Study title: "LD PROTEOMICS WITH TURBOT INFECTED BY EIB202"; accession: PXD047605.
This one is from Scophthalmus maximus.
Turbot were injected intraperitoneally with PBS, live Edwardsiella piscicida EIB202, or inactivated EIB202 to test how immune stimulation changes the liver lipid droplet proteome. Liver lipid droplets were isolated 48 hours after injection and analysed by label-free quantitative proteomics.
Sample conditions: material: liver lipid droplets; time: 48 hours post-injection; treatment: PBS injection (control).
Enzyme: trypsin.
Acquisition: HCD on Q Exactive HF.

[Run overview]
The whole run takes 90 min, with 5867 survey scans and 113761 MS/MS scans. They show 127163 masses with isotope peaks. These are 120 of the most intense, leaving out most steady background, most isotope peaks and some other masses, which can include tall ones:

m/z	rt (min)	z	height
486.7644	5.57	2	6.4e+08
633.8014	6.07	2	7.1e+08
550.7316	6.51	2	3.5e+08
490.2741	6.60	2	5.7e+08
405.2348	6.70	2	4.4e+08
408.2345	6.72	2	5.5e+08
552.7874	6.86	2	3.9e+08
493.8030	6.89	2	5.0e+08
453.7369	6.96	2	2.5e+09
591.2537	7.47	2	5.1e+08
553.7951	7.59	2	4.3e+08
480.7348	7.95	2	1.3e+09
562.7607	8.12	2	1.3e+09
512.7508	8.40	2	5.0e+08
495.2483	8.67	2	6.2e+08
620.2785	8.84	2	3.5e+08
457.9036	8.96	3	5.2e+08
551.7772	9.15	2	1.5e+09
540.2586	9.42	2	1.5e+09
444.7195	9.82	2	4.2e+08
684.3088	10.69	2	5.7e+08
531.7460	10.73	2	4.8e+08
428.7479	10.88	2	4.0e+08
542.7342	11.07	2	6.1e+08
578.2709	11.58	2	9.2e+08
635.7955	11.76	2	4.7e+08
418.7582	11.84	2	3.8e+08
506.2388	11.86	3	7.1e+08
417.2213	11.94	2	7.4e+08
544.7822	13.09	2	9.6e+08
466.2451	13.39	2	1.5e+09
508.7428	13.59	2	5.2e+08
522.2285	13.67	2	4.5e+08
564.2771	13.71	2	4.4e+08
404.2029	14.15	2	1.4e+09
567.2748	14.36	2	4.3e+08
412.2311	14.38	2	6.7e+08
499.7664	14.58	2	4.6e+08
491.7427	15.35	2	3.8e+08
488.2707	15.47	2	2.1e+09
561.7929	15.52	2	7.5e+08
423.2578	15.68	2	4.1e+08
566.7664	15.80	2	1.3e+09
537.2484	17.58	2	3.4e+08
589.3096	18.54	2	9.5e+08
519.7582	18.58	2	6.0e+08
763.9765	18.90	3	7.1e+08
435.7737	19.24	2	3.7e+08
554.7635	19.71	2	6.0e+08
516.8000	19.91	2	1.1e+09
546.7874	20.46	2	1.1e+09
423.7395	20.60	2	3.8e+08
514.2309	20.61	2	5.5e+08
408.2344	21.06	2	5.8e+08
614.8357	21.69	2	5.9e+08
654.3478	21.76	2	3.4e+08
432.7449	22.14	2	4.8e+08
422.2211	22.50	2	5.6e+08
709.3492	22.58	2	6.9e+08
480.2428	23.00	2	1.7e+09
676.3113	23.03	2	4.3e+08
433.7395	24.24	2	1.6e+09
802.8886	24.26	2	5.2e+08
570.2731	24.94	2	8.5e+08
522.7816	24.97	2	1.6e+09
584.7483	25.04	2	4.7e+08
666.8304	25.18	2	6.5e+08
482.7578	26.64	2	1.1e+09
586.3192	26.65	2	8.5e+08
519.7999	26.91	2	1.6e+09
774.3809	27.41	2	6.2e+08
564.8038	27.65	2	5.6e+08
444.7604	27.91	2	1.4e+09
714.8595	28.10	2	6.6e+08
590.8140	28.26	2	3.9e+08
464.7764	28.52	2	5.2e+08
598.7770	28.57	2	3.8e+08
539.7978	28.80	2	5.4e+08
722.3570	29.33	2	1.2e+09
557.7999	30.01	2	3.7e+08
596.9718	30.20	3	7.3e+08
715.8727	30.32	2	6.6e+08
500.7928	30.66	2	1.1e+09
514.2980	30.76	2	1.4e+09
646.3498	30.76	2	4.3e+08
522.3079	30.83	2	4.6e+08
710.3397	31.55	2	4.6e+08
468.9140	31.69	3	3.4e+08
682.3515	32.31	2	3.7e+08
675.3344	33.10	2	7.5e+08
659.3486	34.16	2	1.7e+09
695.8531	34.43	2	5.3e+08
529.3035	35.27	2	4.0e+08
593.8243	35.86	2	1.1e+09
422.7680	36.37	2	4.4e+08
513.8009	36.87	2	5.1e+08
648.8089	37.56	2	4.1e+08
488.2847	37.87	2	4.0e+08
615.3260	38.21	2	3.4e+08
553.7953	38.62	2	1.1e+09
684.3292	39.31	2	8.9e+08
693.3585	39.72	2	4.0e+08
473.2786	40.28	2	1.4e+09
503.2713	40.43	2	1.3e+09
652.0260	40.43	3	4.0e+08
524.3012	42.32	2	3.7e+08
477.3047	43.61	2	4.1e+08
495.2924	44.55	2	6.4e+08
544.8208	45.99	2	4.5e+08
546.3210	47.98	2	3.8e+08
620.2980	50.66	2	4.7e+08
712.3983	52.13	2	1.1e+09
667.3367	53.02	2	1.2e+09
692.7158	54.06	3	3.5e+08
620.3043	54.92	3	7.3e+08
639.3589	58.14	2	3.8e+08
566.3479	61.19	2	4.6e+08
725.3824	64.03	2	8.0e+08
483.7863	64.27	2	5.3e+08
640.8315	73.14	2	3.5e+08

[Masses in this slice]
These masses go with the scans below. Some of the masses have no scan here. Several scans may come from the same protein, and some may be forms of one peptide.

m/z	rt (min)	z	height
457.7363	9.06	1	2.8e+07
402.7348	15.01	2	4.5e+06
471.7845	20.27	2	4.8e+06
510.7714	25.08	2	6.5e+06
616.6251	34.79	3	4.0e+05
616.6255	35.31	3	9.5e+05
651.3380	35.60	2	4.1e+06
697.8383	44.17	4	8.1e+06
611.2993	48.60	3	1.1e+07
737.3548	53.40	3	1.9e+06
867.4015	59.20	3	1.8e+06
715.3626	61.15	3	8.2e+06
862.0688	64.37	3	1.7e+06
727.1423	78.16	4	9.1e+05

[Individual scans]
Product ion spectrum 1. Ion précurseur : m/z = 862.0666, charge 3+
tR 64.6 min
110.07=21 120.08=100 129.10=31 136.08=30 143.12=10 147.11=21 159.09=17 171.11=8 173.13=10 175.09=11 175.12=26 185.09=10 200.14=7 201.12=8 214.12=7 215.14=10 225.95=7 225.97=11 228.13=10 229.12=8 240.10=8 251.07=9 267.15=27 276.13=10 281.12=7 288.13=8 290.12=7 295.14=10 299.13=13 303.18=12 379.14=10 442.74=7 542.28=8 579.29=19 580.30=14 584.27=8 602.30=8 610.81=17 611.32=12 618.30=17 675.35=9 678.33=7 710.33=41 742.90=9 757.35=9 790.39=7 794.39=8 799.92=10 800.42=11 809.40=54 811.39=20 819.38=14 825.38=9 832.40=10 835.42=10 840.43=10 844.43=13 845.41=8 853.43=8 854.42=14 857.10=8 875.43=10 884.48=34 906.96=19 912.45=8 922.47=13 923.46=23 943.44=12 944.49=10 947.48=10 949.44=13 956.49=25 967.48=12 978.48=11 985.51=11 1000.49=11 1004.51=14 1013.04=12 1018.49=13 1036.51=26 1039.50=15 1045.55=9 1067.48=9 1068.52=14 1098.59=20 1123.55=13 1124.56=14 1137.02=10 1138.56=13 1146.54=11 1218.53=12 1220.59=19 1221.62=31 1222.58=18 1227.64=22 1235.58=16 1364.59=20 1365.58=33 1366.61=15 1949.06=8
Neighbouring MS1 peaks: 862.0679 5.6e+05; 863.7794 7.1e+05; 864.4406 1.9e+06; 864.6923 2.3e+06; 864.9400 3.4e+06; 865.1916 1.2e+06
Peak annotations: 175.12 y1+, 303.18 y2+, 579.29 y4+, 710.33 y5+, 809.40 y6+, 922.47 y7+, 1036.51 y8+, 1123.55 y9+, 1220.59 y10+, 610.81 y10++, 295.14 b2+, 1364.59 b11+, 602.30 y10-NH3++, 1137.02 y19-NH3++, 1218.53 b10-NH3+, 267.15 a2+, 281.12 int. PSN-H2O, 299.13 int. PSN, 110.07 immonium H, 120.08 immonium F, 1124.56 y9+ iso1, 1365.58 b11+ iso1
First choice: FFQENDHFGLEPSNIVMFEQR (99%)
From: Palmitoyltransferase (F2P81_016422, A0A6A4SF58)

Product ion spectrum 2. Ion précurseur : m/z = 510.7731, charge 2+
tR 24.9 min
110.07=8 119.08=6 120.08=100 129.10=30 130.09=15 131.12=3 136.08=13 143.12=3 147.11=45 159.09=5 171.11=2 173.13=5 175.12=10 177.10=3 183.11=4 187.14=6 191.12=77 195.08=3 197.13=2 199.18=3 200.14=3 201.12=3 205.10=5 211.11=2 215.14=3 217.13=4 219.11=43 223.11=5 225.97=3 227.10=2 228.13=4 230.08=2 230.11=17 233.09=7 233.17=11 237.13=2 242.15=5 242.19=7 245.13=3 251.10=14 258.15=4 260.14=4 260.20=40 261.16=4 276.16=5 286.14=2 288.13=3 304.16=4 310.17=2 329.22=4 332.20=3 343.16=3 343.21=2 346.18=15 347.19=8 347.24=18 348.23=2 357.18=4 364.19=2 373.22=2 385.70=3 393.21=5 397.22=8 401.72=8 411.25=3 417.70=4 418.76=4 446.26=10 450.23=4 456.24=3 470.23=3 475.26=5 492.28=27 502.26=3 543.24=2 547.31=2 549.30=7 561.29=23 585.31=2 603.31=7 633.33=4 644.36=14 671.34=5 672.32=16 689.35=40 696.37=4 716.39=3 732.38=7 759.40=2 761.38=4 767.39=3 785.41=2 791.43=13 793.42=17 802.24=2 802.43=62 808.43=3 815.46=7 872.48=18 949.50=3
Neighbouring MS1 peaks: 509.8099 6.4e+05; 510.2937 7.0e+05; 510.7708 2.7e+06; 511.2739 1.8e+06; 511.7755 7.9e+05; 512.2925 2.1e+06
Peak annotations: 147.11 y1+, 276.16 y2+, 347.19 y3+, 446.26 y4+, 561.29 y5+, 689.35 y6+, 802.43 y7+, 401.72 y7++, 949.50 y8+, 475.26 y8++, 219.11 b2+, 332.20 b3+, 129.10 y1-H2O+, 130.09 y1-NH3+, 258.15 y2-H2O+, 671.34 y6-H2O+, 672.32 y6-NH3+, 785.41 y7-NH3+, 393.21 y7-NH3++, 191.12 a2+, 502.26 parent-NH3++, 143.12 int. VA-CO, 171.11 int. VA, 233.17 int. FL-CO, 242.15 int. LQ, 261.16 int. FL, 286.14 int. DVA, 343.16 int. QDV, 357.18 int. LQD, 456.24 int. LQDV, 120.08 immonium F
First choice: AFLQDVAEK (99%)
From: Palmitoyltransferase (F2P81_016422, A0A6A4SF58)

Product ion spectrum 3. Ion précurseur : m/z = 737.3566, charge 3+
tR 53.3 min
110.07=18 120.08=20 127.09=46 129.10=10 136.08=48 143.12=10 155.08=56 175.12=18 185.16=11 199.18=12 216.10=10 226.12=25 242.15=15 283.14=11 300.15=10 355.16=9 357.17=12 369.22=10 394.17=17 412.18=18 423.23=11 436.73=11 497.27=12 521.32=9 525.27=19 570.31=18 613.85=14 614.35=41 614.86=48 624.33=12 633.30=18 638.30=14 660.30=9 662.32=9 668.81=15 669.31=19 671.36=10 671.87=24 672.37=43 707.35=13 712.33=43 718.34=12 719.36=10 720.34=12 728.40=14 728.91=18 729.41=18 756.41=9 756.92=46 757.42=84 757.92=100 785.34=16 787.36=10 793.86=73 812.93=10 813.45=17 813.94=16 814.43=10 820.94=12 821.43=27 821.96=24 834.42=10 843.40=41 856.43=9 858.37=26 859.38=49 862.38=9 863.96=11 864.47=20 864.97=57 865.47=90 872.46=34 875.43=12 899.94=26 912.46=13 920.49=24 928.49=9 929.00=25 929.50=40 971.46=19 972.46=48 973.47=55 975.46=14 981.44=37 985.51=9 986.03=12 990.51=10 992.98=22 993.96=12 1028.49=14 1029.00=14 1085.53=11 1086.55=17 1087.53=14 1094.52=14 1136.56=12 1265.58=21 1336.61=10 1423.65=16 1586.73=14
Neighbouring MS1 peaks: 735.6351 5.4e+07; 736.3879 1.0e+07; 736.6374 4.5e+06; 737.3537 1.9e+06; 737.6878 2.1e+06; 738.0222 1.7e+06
Peak annotations: 175.12 y1+, 423.23 y3+, 570.31 y4+, 707.35 y5+, 981.44 y7+, 1094.52 y8+, 1265.58 y10+, 633.30 y10++, 1336.61 y11+, 668.81 y11++, 1423.65 y12+, 712.33 y12++, 1586.73 y13+, 793.86 y13++, 843.40 y14++, 899.94 y15++, 992.98 y17++, 1028.49 y18++, 718.34 y19+++, 155.08 b2+, 226.12 b3+, 283.14 b4+, 412.18 b5+, 525.27 b6+, 624.33 b7+, 660.30 y11-NH3++, 785.34 y13-NH3++, 394.17 b5-H2O+, 856.43 b9-H2O+, 127.09 a2+, 497.27 a6+, 216.10 int. SAG, 300.15 int. GEL, 355.16 int. PAGE, 110.07 immonium H, 120.08 immonium F, 136.08 immonium Y, 669.31 y11++ iso1
First choice: GPAGELVYSAGNIC(cam)NHFFTR (99%)
From: Palmitoyltransferase (F2P81_016422, A0A6A4SF58)

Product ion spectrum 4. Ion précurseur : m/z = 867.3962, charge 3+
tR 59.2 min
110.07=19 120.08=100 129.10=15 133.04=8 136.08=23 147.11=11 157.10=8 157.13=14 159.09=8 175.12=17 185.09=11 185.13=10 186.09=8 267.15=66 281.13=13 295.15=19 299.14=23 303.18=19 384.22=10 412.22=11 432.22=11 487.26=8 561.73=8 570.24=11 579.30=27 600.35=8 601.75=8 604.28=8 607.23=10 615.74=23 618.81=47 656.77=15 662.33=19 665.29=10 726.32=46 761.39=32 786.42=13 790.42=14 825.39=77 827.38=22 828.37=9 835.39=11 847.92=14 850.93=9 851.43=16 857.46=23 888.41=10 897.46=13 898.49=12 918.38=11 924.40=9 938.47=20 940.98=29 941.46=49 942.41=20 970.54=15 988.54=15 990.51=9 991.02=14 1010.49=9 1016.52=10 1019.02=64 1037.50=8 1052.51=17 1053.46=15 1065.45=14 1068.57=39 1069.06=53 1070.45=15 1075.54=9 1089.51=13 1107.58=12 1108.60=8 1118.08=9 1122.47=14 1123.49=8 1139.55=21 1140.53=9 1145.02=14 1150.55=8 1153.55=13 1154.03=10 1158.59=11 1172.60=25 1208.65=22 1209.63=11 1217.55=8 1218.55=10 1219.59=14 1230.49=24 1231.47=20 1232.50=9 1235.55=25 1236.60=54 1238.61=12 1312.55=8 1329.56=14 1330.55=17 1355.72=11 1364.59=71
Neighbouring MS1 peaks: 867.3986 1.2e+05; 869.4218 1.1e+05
Against scan 1, this peptide measures about 15.99 Da heavier. Recurring here: that scan's b2+, b11+, y1+, y2+ and y4+. Moved by the same mass: scan 1's y5+ to 726.32, y6+ to 825.39, y7+ to 938.47, y8+ to 1052.51, y9+ to 1139.55.
Peak annotations: 175.12 y1+, 303.18 y2+, 432.22 y3+, 579.30 y4+, 726.32 y5+, 825.39 y6+, 938.47 y7+, 1052.51 y8+, 1139.55 y9+, 1236.60 y10+, 618.81 y10++, 1089.51 y18++, 1153.55 y19++, 295.15 b2+, 918.38 b7+, 1065.45 b8+, 1122.47 b9+, 561.73 b9++, 1235.55 b10+, 1364.59 b11+, 888.41 b15++, 662.33 y5-CH4SO+, 761.39 y6-CH4SO+, 1172.60 y10-CH4SO+, 1219.59 y10-NH3+, 1145.02 y19-NH3++, 1218.55 y20-NH3++, 1217.55 b10-H2O+, 267.15 a2+, 157.10 int. PS-CO, 185.09 int. PS, 281.13 int. PSN-H2O, 299.14 int. PSN, 412.22 int. PSNI, 110.07 immonium H, 120.08 immonium F
First choice: FFQENDHFGLEPSNIVM(ox)FEQR (90%)
From: Palmitoyltransferase (F2P81_016422, A0A6A4SF58)
Probably mixed in: ANEFHDINC(cam)EVVGVSVDSHFTHLAWINTPR [z=4] - 186.09 b2+, 487.26 y4+, 600.35 y5+, 857.46 y7+, 970.54 y8+, 1208.65 y10+, 1230.49 b10+, 1329.56 b11+, 1355.72 y11+

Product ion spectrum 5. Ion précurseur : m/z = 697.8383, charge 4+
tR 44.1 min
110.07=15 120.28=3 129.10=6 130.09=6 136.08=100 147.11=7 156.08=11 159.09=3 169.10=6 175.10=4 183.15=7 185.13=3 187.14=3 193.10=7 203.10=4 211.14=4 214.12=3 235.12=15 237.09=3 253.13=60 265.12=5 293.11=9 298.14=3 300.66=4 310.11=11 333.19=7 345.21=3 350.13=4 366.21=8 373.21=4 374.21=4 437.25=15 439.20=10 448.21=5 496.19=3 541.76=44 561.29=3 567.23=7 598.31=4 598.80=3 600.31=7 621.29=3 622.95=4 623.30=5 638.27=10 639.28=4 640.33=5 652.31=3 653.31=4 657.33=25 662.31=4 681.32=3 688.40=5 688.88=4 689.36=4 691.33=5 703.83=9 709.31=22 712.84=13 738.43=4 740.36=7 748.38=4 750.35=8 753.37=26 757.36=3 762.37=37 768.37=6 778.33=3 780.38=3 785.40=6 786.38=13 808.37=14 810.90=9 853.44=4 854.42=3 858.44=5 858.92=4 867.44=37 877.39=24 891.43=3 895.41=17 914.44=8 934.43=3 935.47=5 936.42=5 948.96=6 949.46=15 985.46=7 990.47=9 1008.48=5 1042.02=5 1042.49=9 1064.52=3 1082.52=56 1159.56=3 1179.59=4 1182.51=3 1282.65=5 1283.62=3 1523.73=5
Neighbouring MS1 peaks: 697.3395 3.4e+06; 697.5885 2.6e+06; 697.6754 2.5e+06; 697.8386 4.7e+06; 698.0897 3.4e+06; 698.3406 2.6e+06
Peak annotations: none
First choice: no reliable match
Several fragments fit a peptide of similar m/z: DGHWAAAVSLPAESHVEWK [z=3] - 147.11 y1+, 310.11 b3+, 333.19 y2+, 496.19 b4+, 567.23 b5+, 638.27 b6+, 709.31 b7+, 785.40 y6+, 808.37 b8+, 895.41 b9+, 914.44 y7+, 1008.48 b10+, 1082.52 y9+

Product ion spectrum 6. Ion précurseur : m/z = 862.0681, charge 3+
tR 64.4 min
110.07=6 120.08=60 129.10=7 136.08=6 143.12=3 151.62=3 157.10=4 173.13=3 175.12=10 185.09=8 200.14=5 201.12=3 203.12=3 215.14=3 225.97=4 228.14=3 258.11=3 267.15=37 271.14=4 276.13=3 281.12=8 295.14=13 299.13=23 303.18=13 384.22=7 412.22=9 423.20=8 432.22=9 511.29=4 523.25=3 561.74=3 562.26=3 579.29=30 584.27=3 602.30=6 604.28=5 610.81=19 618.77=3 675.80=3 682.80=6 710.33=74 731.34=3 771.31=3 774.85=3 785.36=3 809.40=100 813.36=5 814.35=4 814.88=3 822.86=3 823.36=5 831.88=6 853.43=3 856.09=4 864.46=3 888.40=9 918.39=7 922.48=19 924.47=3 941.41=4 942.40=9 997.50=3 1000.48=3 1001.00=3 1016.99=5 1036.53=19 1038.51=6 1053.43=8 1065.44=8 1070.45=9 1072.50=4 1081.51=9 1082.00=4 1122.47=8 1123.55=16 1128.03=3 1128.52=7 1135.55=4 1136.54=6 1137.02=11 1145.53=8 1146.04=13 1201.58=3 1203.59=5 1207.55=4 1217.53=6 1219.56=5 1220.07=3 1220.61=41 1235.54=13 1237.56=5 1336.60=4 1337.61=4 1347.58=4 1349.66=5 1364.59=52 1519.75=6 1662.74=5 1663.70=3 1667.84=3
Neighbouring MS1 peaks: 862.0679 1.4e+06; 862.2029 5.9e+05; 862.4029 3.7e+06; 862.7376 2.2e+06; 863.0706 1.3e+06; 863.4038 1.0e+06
The same precursor as scan 1 and at about the same time. Shared peaks include scan 1's y4+, y5+, y6+, y7+, y8+, y9+, y10+ and y10++.
Peak annotations: 175.12 y1+, 303.18 y2+, 432.22 y3+, 579.29 y4+, 710.33 y5+, 809.40 y6+, 922.48 y7+, 1036.53 y8+, 1123.55 y9+, 1220.61 y10+, 610.81 y10++, 1349.66 y11+, 1519.75 y13+, 1016.99 y17++, 1081.51 y18++, 1145.53 y19++, 295.14 b2+, 423.20 b3+, 918.39 b7+, 1065.44 b8+, 1122.47 b9+, 561.74 b9++, 1235.54 b10+, 1364.59 b11+, 682.80 b11++, 731.34 b12++, 774.85 b13++, 1662.74 b14+, 831.88 b14++, 888.40 b15++, 562.26 y4-NH3+, 1203.59 y10-NH3+, 602.30 y10-NH3++, 1072.50 y18-H2O++, 1136.54 y19-H2O++, 1137.02 y19-NH3++, 1217.53 b10-H2O+, 1347.58 b11-NH3+, 822.86 b14-H2O++, 823.36 b14-NH3++, 267.15 a2+, 1207.55 a10+, 1336.60 a11+, 157.10 int. PS-CO, 185.09 int. PS, 200.14 int. NI-CO, 228.14 int. NI, 258.11 int. QE, 276.13 int. FQ, 281.12 int. PSN-H2O, 299.13 int. PSN, 412.22 int. PSNI, 511.29 int. PSNIV, 110.07 immonium H, 120.08 immonium F, 1146.04 y19++ iso1, 1337.61 a11+ iso1
First choice: FFQENDHFGLEPSNIVMFEQR (99%)
From: Palmitoyltransferase (F2P81_016422, A0A6A4SF58)

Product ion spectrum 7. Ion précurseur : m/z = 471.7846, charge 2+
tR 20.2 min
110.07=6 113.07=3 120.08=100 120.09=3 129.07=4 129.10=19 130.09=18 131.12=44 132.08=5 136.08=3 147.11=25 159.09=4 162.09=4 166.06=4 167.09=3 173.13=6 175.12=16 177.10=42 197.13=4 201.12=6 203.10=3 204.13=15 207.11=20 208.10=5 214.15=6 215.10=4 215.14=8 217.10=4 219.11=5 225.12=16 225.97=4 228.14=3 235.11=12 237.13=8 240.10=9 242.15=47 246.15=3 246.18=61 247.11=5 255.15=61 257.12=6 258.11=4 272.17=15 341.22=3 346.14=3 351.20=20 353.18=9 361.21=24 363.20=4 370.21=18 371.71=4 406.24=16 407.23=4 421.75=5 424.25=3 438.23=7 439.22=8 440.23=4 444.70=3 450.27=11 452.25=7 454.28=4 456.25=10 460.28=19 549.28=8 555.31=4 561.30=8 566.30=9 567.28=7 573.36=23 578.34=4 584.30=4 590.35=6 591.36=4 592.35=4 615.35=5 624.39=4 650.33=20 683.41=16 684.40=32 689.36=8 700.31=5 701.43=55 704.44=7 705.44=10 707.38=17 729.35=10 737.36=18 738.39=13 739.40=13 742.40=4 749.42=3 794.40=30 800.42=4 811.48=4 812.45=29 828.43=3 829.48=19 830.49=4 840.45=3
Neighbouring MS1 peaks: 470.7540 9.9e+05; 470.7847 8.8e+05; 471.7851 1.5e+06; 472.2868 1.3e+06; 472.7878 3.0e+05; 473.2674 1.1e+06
Peak annotations: 147.11 y1+, 246.18 y2+, 361.21 y3+, 460.28 y4+, 573.36 y5+, 701.43 y6+, 829.48 y7+, 242.15 b2+, 370.21 b3+, 129.10 y1-H2O+, 130.09 y1-NH3+, 683.41 y6-H2O+, 684.40 y6-NH3+, 812.45 y7-NH3+, 406.24 y7-H2O++, 225.12 b2-NH3+, 353.18 b3-NH3+, 214.15 a2+, 341.22 int. QLV, 456.25 int. QLVD
First choice: IQQLVDVK (99%)
From: Palmitoyltransferase (F2P81_016422, A0A6A4SF58)

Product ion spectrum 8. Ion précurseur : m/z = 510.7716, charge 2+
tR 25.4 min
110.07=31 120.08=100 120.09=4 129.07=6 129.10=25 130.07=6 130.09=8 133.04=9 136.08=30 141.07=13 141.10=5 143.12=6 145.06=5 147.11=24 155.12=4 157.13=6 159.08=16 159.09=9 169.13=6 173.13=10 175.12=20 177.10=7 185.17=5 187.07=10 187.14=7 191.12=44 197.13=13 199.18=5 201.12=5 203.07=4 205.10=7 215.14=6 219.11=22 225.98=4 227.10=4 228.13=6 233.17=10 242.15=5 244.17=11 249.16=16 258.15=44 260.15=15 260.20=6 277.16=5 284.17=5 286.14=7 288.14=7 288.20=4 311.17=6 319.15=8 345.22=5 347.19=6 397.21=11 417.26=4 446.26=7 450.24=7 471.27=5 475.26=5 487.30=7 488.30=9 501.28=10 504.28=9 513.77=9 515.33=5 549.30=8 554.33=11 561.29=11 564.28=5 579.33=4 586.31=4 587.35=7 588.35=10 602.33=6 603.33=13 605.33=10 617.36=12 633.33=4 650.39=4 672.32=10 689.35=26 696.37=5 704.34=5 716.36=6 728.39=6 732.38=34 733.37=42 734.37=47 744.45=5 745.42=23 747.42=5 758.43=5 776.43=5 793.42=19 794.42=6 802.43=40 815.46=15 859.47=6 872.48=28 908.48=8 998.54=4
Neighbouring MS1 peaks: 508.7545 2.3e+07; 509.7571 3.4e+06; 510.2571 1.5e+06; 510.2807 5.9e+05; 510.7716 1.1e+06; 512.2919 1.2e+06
Same precursor as scan 2 and at about the same time. The peaks in common include that scan's b2+, y1+, y3+, y4+, y5+, y6+ and y7+.
Peak annotations: 147.11 y1+, 347.19 y3+, 446.26 y4+, 561.29 y5+, 689.35 y6+, 802.43 y7+, 219.11 b2+, 129.10 y1-H2O+, 130.09 y1-NH3+, 258.15 y2-H2O+, 672.32 y6-NH3+, 191.12 a2+, 120.08 immonium F
First choice: AFLQDVAEK (99%)
From: Palmitoyltransferase (F2P81_016422, A0A6A4SF58)

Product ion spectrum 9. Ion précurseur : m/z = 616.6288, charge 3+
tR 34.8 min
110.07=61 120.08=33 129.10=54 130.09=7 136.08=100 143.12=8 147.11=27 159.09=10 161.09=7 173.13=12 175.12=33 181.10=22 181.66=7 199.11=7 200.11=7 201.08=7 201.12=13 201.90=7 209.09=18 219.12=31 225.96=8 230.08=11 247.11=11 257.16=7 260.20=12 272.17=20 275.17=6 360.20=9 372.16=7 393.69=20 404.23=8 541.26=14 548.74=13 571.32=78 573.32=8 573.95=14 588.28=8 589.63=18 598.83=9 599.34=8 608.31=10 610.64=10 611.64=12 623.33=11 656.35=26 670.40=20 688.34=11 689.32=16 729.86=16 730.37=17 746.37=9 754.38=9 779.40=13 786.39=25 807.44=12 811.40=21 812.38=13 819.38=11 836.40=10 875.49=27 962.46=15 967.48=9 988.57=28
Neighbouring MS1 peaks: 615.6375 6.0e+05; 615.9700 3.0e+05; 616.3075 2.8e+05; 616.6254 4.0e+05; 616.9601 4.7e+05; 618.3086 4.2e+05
Peak annotations: 147.11 y1+, 275.17 y2+, 571.32 y5+, 670.40 y6+, 807.44 y7+, 404.23 y7++, 598.83 y10++, 656.35 y11++, 729.86 y12++, 811.40 y13++, 541.26 y13+++, 129.10 y1-H2O+, 130.09 y1-NH3+, 257.16 y2-H2O+, 779.40 y13-CH4SO++, 209.09 b2-H2O+, 372.16 b3-H2O+, 199.11 a2+, 200.11 int. QA, 110.07 immonium H, 120.08 immonium F, 136.08 immonium Y, 730.37 y12++ iso1
First choice: EPYM(ox)DEIFHVPQAQK (99%)
From: Dol-P-Glc:Glc(2)Man(9)GlcNAc(2)-PP-Dol alpha-1,2-glucosyltransferase (ALG10, A0A2U9B1Z2)

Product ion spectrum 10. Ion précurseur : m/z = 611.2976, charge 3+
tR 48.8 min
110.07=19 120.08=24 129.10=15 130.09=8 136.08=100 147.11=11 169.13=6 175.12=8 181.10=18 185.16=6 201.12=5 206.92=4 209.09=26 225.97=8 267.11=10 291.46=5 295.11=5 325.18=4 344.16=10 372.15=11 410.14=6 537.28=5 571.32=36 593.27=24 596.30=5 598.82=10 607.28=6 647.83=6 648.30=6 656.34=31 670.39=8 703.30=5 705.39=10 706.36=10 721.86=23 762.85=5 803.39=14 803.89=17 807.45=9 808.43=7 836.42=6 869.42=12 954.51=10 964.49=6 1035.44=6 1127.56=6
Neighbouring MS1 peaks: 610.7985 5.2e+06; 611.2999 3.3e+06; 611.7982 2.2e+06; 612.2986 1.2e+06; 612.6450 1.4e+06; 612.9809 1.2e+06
Against scan 9, the neutral mass is about 15.99 Da lighter. Recurring here: that scan's y1+, y5+, y6+, y7+, y10++ and y11++. Moved by the same mass, divided by the ion's charge: that scan's y12++ to 721.86, y13++ to 803.39.
Peak annotations: 147.11 y1+, 571.32 y5+, 670.39 y6+, 807.45 y7+, 954.51 y8+, 598.82 y10++, 656.34 y11++, 721.86 y12++, 803.39 y13++, 129.10 y1-H2O+, 130.09 y1-NH3+, 647.83 y11-NH3++, 209.09 b2-H2O+, 372.15 b3-H2O+, 267.11 int. YM-CO, 295.11 int. YM, 325.18 int. VPQ, 410.14 int. YMD, 110.07 immonium H, 120.08 immonium F, 136.08 immonium Y, 803.89 y13++ iso1
First choice: EPYMDEIFHVPQAQK (99%)
From: Dol-P-Glc:Glc(2)Man(9)GlcNAc(2)-PP-Dol alpha-1,2-glucosyltransferase (ALG10, A0A2U9B1Z2)
Probably mixed in: KYNVTVMQYIGETMR [z=3] - 175.12 y1+, 593.27 y5+, 705.39 b6+, 869.42 y7+, 964.49 b8+, 1127.56 b9+

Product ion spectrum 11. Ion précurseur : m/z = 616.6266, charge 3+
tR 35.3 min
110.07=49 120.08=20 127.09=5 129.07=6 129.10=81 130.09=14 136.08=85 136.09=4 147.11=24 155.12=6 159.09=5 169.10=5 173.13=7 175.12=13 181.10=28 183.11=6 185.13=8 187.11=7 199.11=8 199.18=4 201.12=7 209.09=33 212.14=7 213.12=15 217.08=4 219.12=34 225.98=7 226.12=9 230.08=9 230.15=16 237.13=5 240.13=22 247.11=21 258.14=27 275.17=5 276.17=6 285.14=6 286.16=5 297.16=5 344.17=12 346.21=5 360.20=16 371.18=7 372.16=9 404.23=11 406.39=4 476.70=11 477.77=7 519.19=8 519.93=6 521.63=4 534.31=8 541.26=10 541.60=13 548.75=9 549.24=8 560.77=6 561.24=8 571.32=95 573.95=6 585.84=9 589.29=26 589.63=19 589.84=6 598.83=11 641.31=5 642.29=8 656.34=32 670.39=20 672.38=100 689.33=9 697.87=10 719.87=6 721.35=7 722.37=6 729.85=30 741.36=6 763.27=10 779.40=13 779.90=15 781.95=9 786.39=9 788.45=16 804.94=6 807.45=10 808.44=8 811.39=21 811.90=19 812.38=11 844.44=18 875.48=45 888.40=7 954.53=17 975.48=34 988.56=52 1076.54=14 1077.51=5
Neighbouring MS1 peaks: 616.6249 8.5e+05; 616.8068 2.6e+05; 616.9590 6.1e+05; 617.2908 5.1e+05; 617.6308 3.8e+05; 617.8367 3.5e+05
Same precursor as scan 9 and at about the same time. Recurring here: scan 9's y6+, y7+, y7++, y10++, y11++, y12++, y13++ and y13+++.
Peak annotations: 147.11 y1+, 275.17 y2+, 346.21 y3+, 571.32 y5+, 286.16 y5++, 670.39 y6+, 807.45 y7+, 404.23 y7++, 954.53 y8+, 477.77 y8++, 534.31 y9++, 598.83 y10++, 656.34 y11++, 729.85 y12++, 811.39 y13++, 541.26 y13+++, 129.10 y1-H2O+, 130.09 y1-NH3+, 258.14 y2-NH3+, 697.87 y12-CH4SO++, 721.35 y12-NH3++, 209.09 b2-H2O+, 372.16 b3-H2O+, 519.19 b4-H2O+, 763.27 b6-H2O+, 199.11 a2+, 297.16 int. PQA, 110.07 immonium H, 120.08 immonium F, 136.08 immonium Y, 541.60 y13+++ iso1
First choice: EPYM(ox)DEIFHVPQAQK (99%)
From: Dol-P-Glc:Glc(2)Man(9)GlcNAc(2)-PP-Dol alpha-1,2-glucosyltransferase (ALG10, A0A2U9B1Z2)

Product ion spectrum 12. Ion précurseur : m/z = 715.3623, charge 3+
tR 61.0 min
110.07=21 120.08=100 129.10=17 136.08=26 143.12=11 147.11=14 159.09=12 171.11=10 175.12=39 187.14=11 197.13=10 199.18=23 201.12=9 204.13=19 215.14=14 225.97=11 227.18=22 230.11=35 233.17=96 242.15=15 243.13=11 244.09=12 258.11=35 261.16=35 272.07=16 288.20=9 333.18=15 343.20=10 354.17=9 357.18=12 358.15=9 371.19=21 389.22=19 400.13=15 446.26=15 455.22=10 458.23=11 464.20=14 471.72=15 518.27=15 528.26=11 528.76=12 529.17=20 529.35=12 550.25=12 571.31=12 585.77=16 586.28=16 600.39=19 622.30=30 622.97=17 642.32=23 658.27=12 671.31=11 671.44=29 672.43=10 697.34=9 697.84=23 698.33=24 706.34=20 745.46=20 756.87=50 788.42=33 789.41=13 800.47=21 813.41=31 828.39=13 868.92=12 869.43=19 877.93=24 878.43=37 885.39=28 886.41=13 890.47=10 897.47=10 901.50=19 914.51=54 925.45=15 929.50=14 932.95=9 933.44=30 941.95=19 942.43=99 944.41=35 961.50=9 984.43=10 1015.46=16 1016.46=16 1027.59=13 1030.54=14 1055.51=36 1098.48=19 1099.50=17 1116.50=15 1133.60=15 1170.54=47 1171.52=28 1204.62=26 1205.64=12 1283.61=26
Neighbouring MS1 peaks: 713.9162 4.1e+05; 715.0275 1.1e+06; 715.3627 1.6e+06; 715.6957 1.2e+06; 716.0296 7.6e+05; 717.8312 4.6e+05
Peak annotations: 175.12 y1+, 464.20 y3+, 658.27 y5+, 358.15 y6++, 828.39 y7+, 885.39 y8+, 942.43 y9+, 471.72 y9++, 1055.51 y10+, 528.26 y10++, 1170.54 y11+, 585.77 y11++, 1283.61 y12+, 642.32 y12++, 706.34 y13++, 756.87 y14++, 813.41 y15++, 877.93 y16++, 941.95 y17++, 261.16 b2+, 389.22 b3+, 518.27 b4+, 697.34 y13-H2O++, 697.84 y13-NH3++, 868.92 y16-H2O++, 869.43 y16-NH3++, 932.95 y17-H2O++, 933.44 y17-NH3++, 233.17 a2+, 143.12 int. LG-CO, 171.11 int. LG, 187.14 int. LT-CO, 197.13 int. LT-H2O, 215.14 int. LT, 230.11 int. TQ, 242.15 int. LQ, 243.13 int. EL, 258.11 int. QE, 343.20 int. LTQ, 357.18 int. QLD, 371.19 int. LQE, 458.23 int. TQLD, 110.07 immonium H, 120.08 immonium F, 528.76 y10++ iso1, 698.33 y13-NH3++ iso1, 878.43 y16++ iso1
First choice: FLQELTQLDLGGLGGHC(cam)ER with an M+1 precursor (99%)
From: Palmitoyltransferase (F2P81_016422, A0A6A4SF58)

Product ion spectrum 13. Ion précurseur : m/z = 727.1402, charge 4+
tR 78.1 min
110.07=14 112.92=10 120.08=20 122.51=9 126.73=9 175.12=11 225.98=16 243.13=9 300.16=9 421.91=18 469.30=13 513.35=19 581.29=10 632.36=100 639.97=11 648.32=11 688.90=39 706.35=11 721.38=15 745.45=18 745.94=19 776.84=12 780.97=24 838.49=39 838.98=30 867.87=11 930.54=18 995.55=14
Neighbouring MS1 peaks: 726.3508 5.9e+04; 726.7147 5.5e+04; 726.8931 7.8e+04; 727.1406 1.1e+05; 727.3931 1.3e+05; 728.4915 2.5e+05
Peak annotations: none
First choice: no reliable match

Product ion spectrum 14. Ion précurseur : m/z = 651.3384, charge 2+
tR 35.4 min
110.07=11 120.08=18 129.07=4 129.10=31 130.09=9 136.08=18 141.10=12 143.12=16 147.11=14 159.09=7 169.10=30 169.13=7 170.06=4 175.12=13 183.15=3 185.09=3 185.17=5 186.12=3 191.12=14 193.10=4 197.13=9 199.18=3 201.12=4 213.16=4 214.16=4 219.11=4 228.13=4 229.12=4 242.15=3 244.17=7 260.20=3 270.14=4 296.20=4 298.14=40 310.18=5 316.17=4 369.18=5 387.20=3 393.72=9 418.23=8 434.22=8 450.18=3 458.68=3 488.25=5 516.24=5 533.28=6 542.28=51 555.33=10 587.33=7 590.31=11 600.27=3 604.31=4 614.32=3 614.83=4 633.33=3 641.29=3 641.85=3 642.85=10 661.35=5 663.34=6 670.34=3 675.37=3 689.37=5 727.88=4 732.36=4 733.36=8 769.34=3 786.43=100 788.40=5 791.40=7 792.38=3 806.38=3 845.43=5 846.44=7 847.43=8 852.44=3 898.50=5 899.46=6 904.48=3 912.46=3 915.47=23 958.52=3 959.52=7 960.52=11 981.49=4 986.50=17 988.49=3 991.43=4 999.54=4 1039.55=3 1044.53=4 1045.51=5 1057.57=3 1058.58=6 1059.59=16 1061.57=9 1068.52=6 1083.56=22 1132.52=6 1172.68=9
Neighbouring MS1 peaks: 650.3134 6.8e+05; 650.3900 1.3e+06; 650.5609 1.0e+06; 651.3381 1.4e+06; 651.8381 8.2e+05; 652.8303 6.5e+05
Peak annotations: 175.12 y1+, 434.22 y3+, 533.28 y4+, 590.31 y5+, 689.37 y6+, 786.43 y7+, 393.72 y7++, 915.47 y8+, 986.50 y9+, 1083.56 y10+, 542.28 y10++, 219.11 b2+, 316.17 b3+, 387.20 b4+, 516.24 b5+, 191.12 a2+, 488.25 a5+, 298.14 int. PAE, 120.08 immonium F
First choice: AFPAEPVGVVC(cam)R (99%)
From: Palmitoyltransferase (F2P81_016422, A0A6A4SF58)

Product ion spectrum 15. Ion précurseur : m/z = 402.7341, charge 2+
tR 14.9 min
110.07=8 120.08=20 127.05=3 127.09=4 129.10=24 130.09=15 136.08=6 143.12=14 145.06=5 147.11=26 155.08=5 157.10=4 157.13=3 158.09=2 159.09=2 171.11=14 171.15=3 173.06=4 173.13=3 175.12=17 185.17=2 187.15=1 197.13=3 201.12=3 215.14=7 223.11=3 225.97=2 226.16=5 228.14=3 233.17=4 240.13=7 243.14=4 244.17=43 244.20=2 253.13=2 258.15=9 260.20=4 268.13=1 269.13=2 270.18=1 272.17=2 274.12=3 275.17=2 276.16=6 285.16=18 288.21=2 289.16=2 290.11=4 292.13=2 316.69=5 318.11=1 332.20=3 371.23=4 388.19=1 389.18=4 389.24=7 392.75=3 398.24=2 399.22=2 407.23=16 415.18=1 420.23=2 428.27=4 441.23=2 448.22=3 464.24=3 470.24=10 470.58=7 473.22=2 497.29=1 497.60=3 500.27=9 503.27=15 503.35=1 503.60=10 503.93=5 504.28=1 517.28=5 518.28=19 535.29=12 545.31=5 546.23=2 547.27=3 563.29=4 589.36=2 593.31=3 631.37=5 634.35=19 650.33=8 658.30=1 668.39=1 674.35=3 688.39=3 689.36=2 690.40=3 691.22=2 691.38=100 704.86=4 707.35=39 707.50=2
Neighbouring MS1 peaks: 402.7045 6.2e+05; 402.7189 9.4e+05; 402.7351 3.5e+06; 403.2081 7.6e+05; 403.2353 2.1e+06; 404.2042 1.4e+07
Peak annotations: 147.11 y1+, 244.17 y2+, 407.23 y3+, 535.29 y4+, 634.35 y5+, 691.38 y6+, 171.11 b2+, 270.18 b3+, 398.24 b4+, 129.10 y1-H2O+, 130.09 y1-NH3+, 226.16 y2-H2O+, 674.35 y6-NH3+, 143.12 a2+, 285.16 int. GVQ, 389.18 int. QYP, 136.08 immonium Y
First choice: LGVQYPK (95%)
From: Palmitoyltransferase (F2P81_016422, A0A6A4SF58)

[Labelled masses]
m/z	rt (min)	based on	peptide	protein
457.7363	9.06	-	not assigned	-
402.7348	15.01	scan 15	LGVQYPK	Palmitoyltransferase (A0A6A4SF58)
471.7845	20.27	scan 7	IQQLVDVK	Palmitoyltransferase (A0A6A4SF58)
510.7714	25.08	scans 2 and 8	AFLQDVAEK	Palmitoyltransferase (A0A6A4SF58)
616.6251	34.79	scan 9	EPYM(ox)DEIFHVPQAQK	ALG10
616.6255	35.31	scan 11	EPYM(ox)DEIFHVPQAQK	ALG10
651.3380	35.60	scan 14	AFPAEPVGVVC(cam)R	Palmitoyltransferase (A0A6A4SF58)
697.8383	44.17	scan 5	not assigned	-
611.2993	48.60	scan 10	EPYMDEIFHVPQAQK	ALG10
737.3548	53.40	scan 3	GPAGELVYSAGNIC(cam)NHFFTR	Palmitoyltransferase (A0A6A4SF58)
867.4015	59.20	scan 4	FFQENDHFGLEPSNIVM(ox)FEQR	Palmitoyltransferase (A0A6A4SF58)
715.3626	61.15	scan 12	FLQELTQLDLGGLGGHC(cam)ER with an M+1 precursor	Palmitoyltransferase (A0A6A4SF58)
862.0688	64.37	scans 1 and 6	FFQENDHFGLEPSNIVMFEQR	Palmitoyltransferase (A0A6A4SF58)
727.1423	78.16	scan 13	not assigned	-

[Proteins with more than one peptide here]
- Scans 1, 2, 3, 4, 6, 7, 8, 12, 14 and 15: 7 peptides of Palmitoyltransferase (F2P81_016422, A0A6A4SF58). These scans cover residues 34-52, 116-122, 146-153, 177-197, 283-294 and 316-344 of its 797 residues.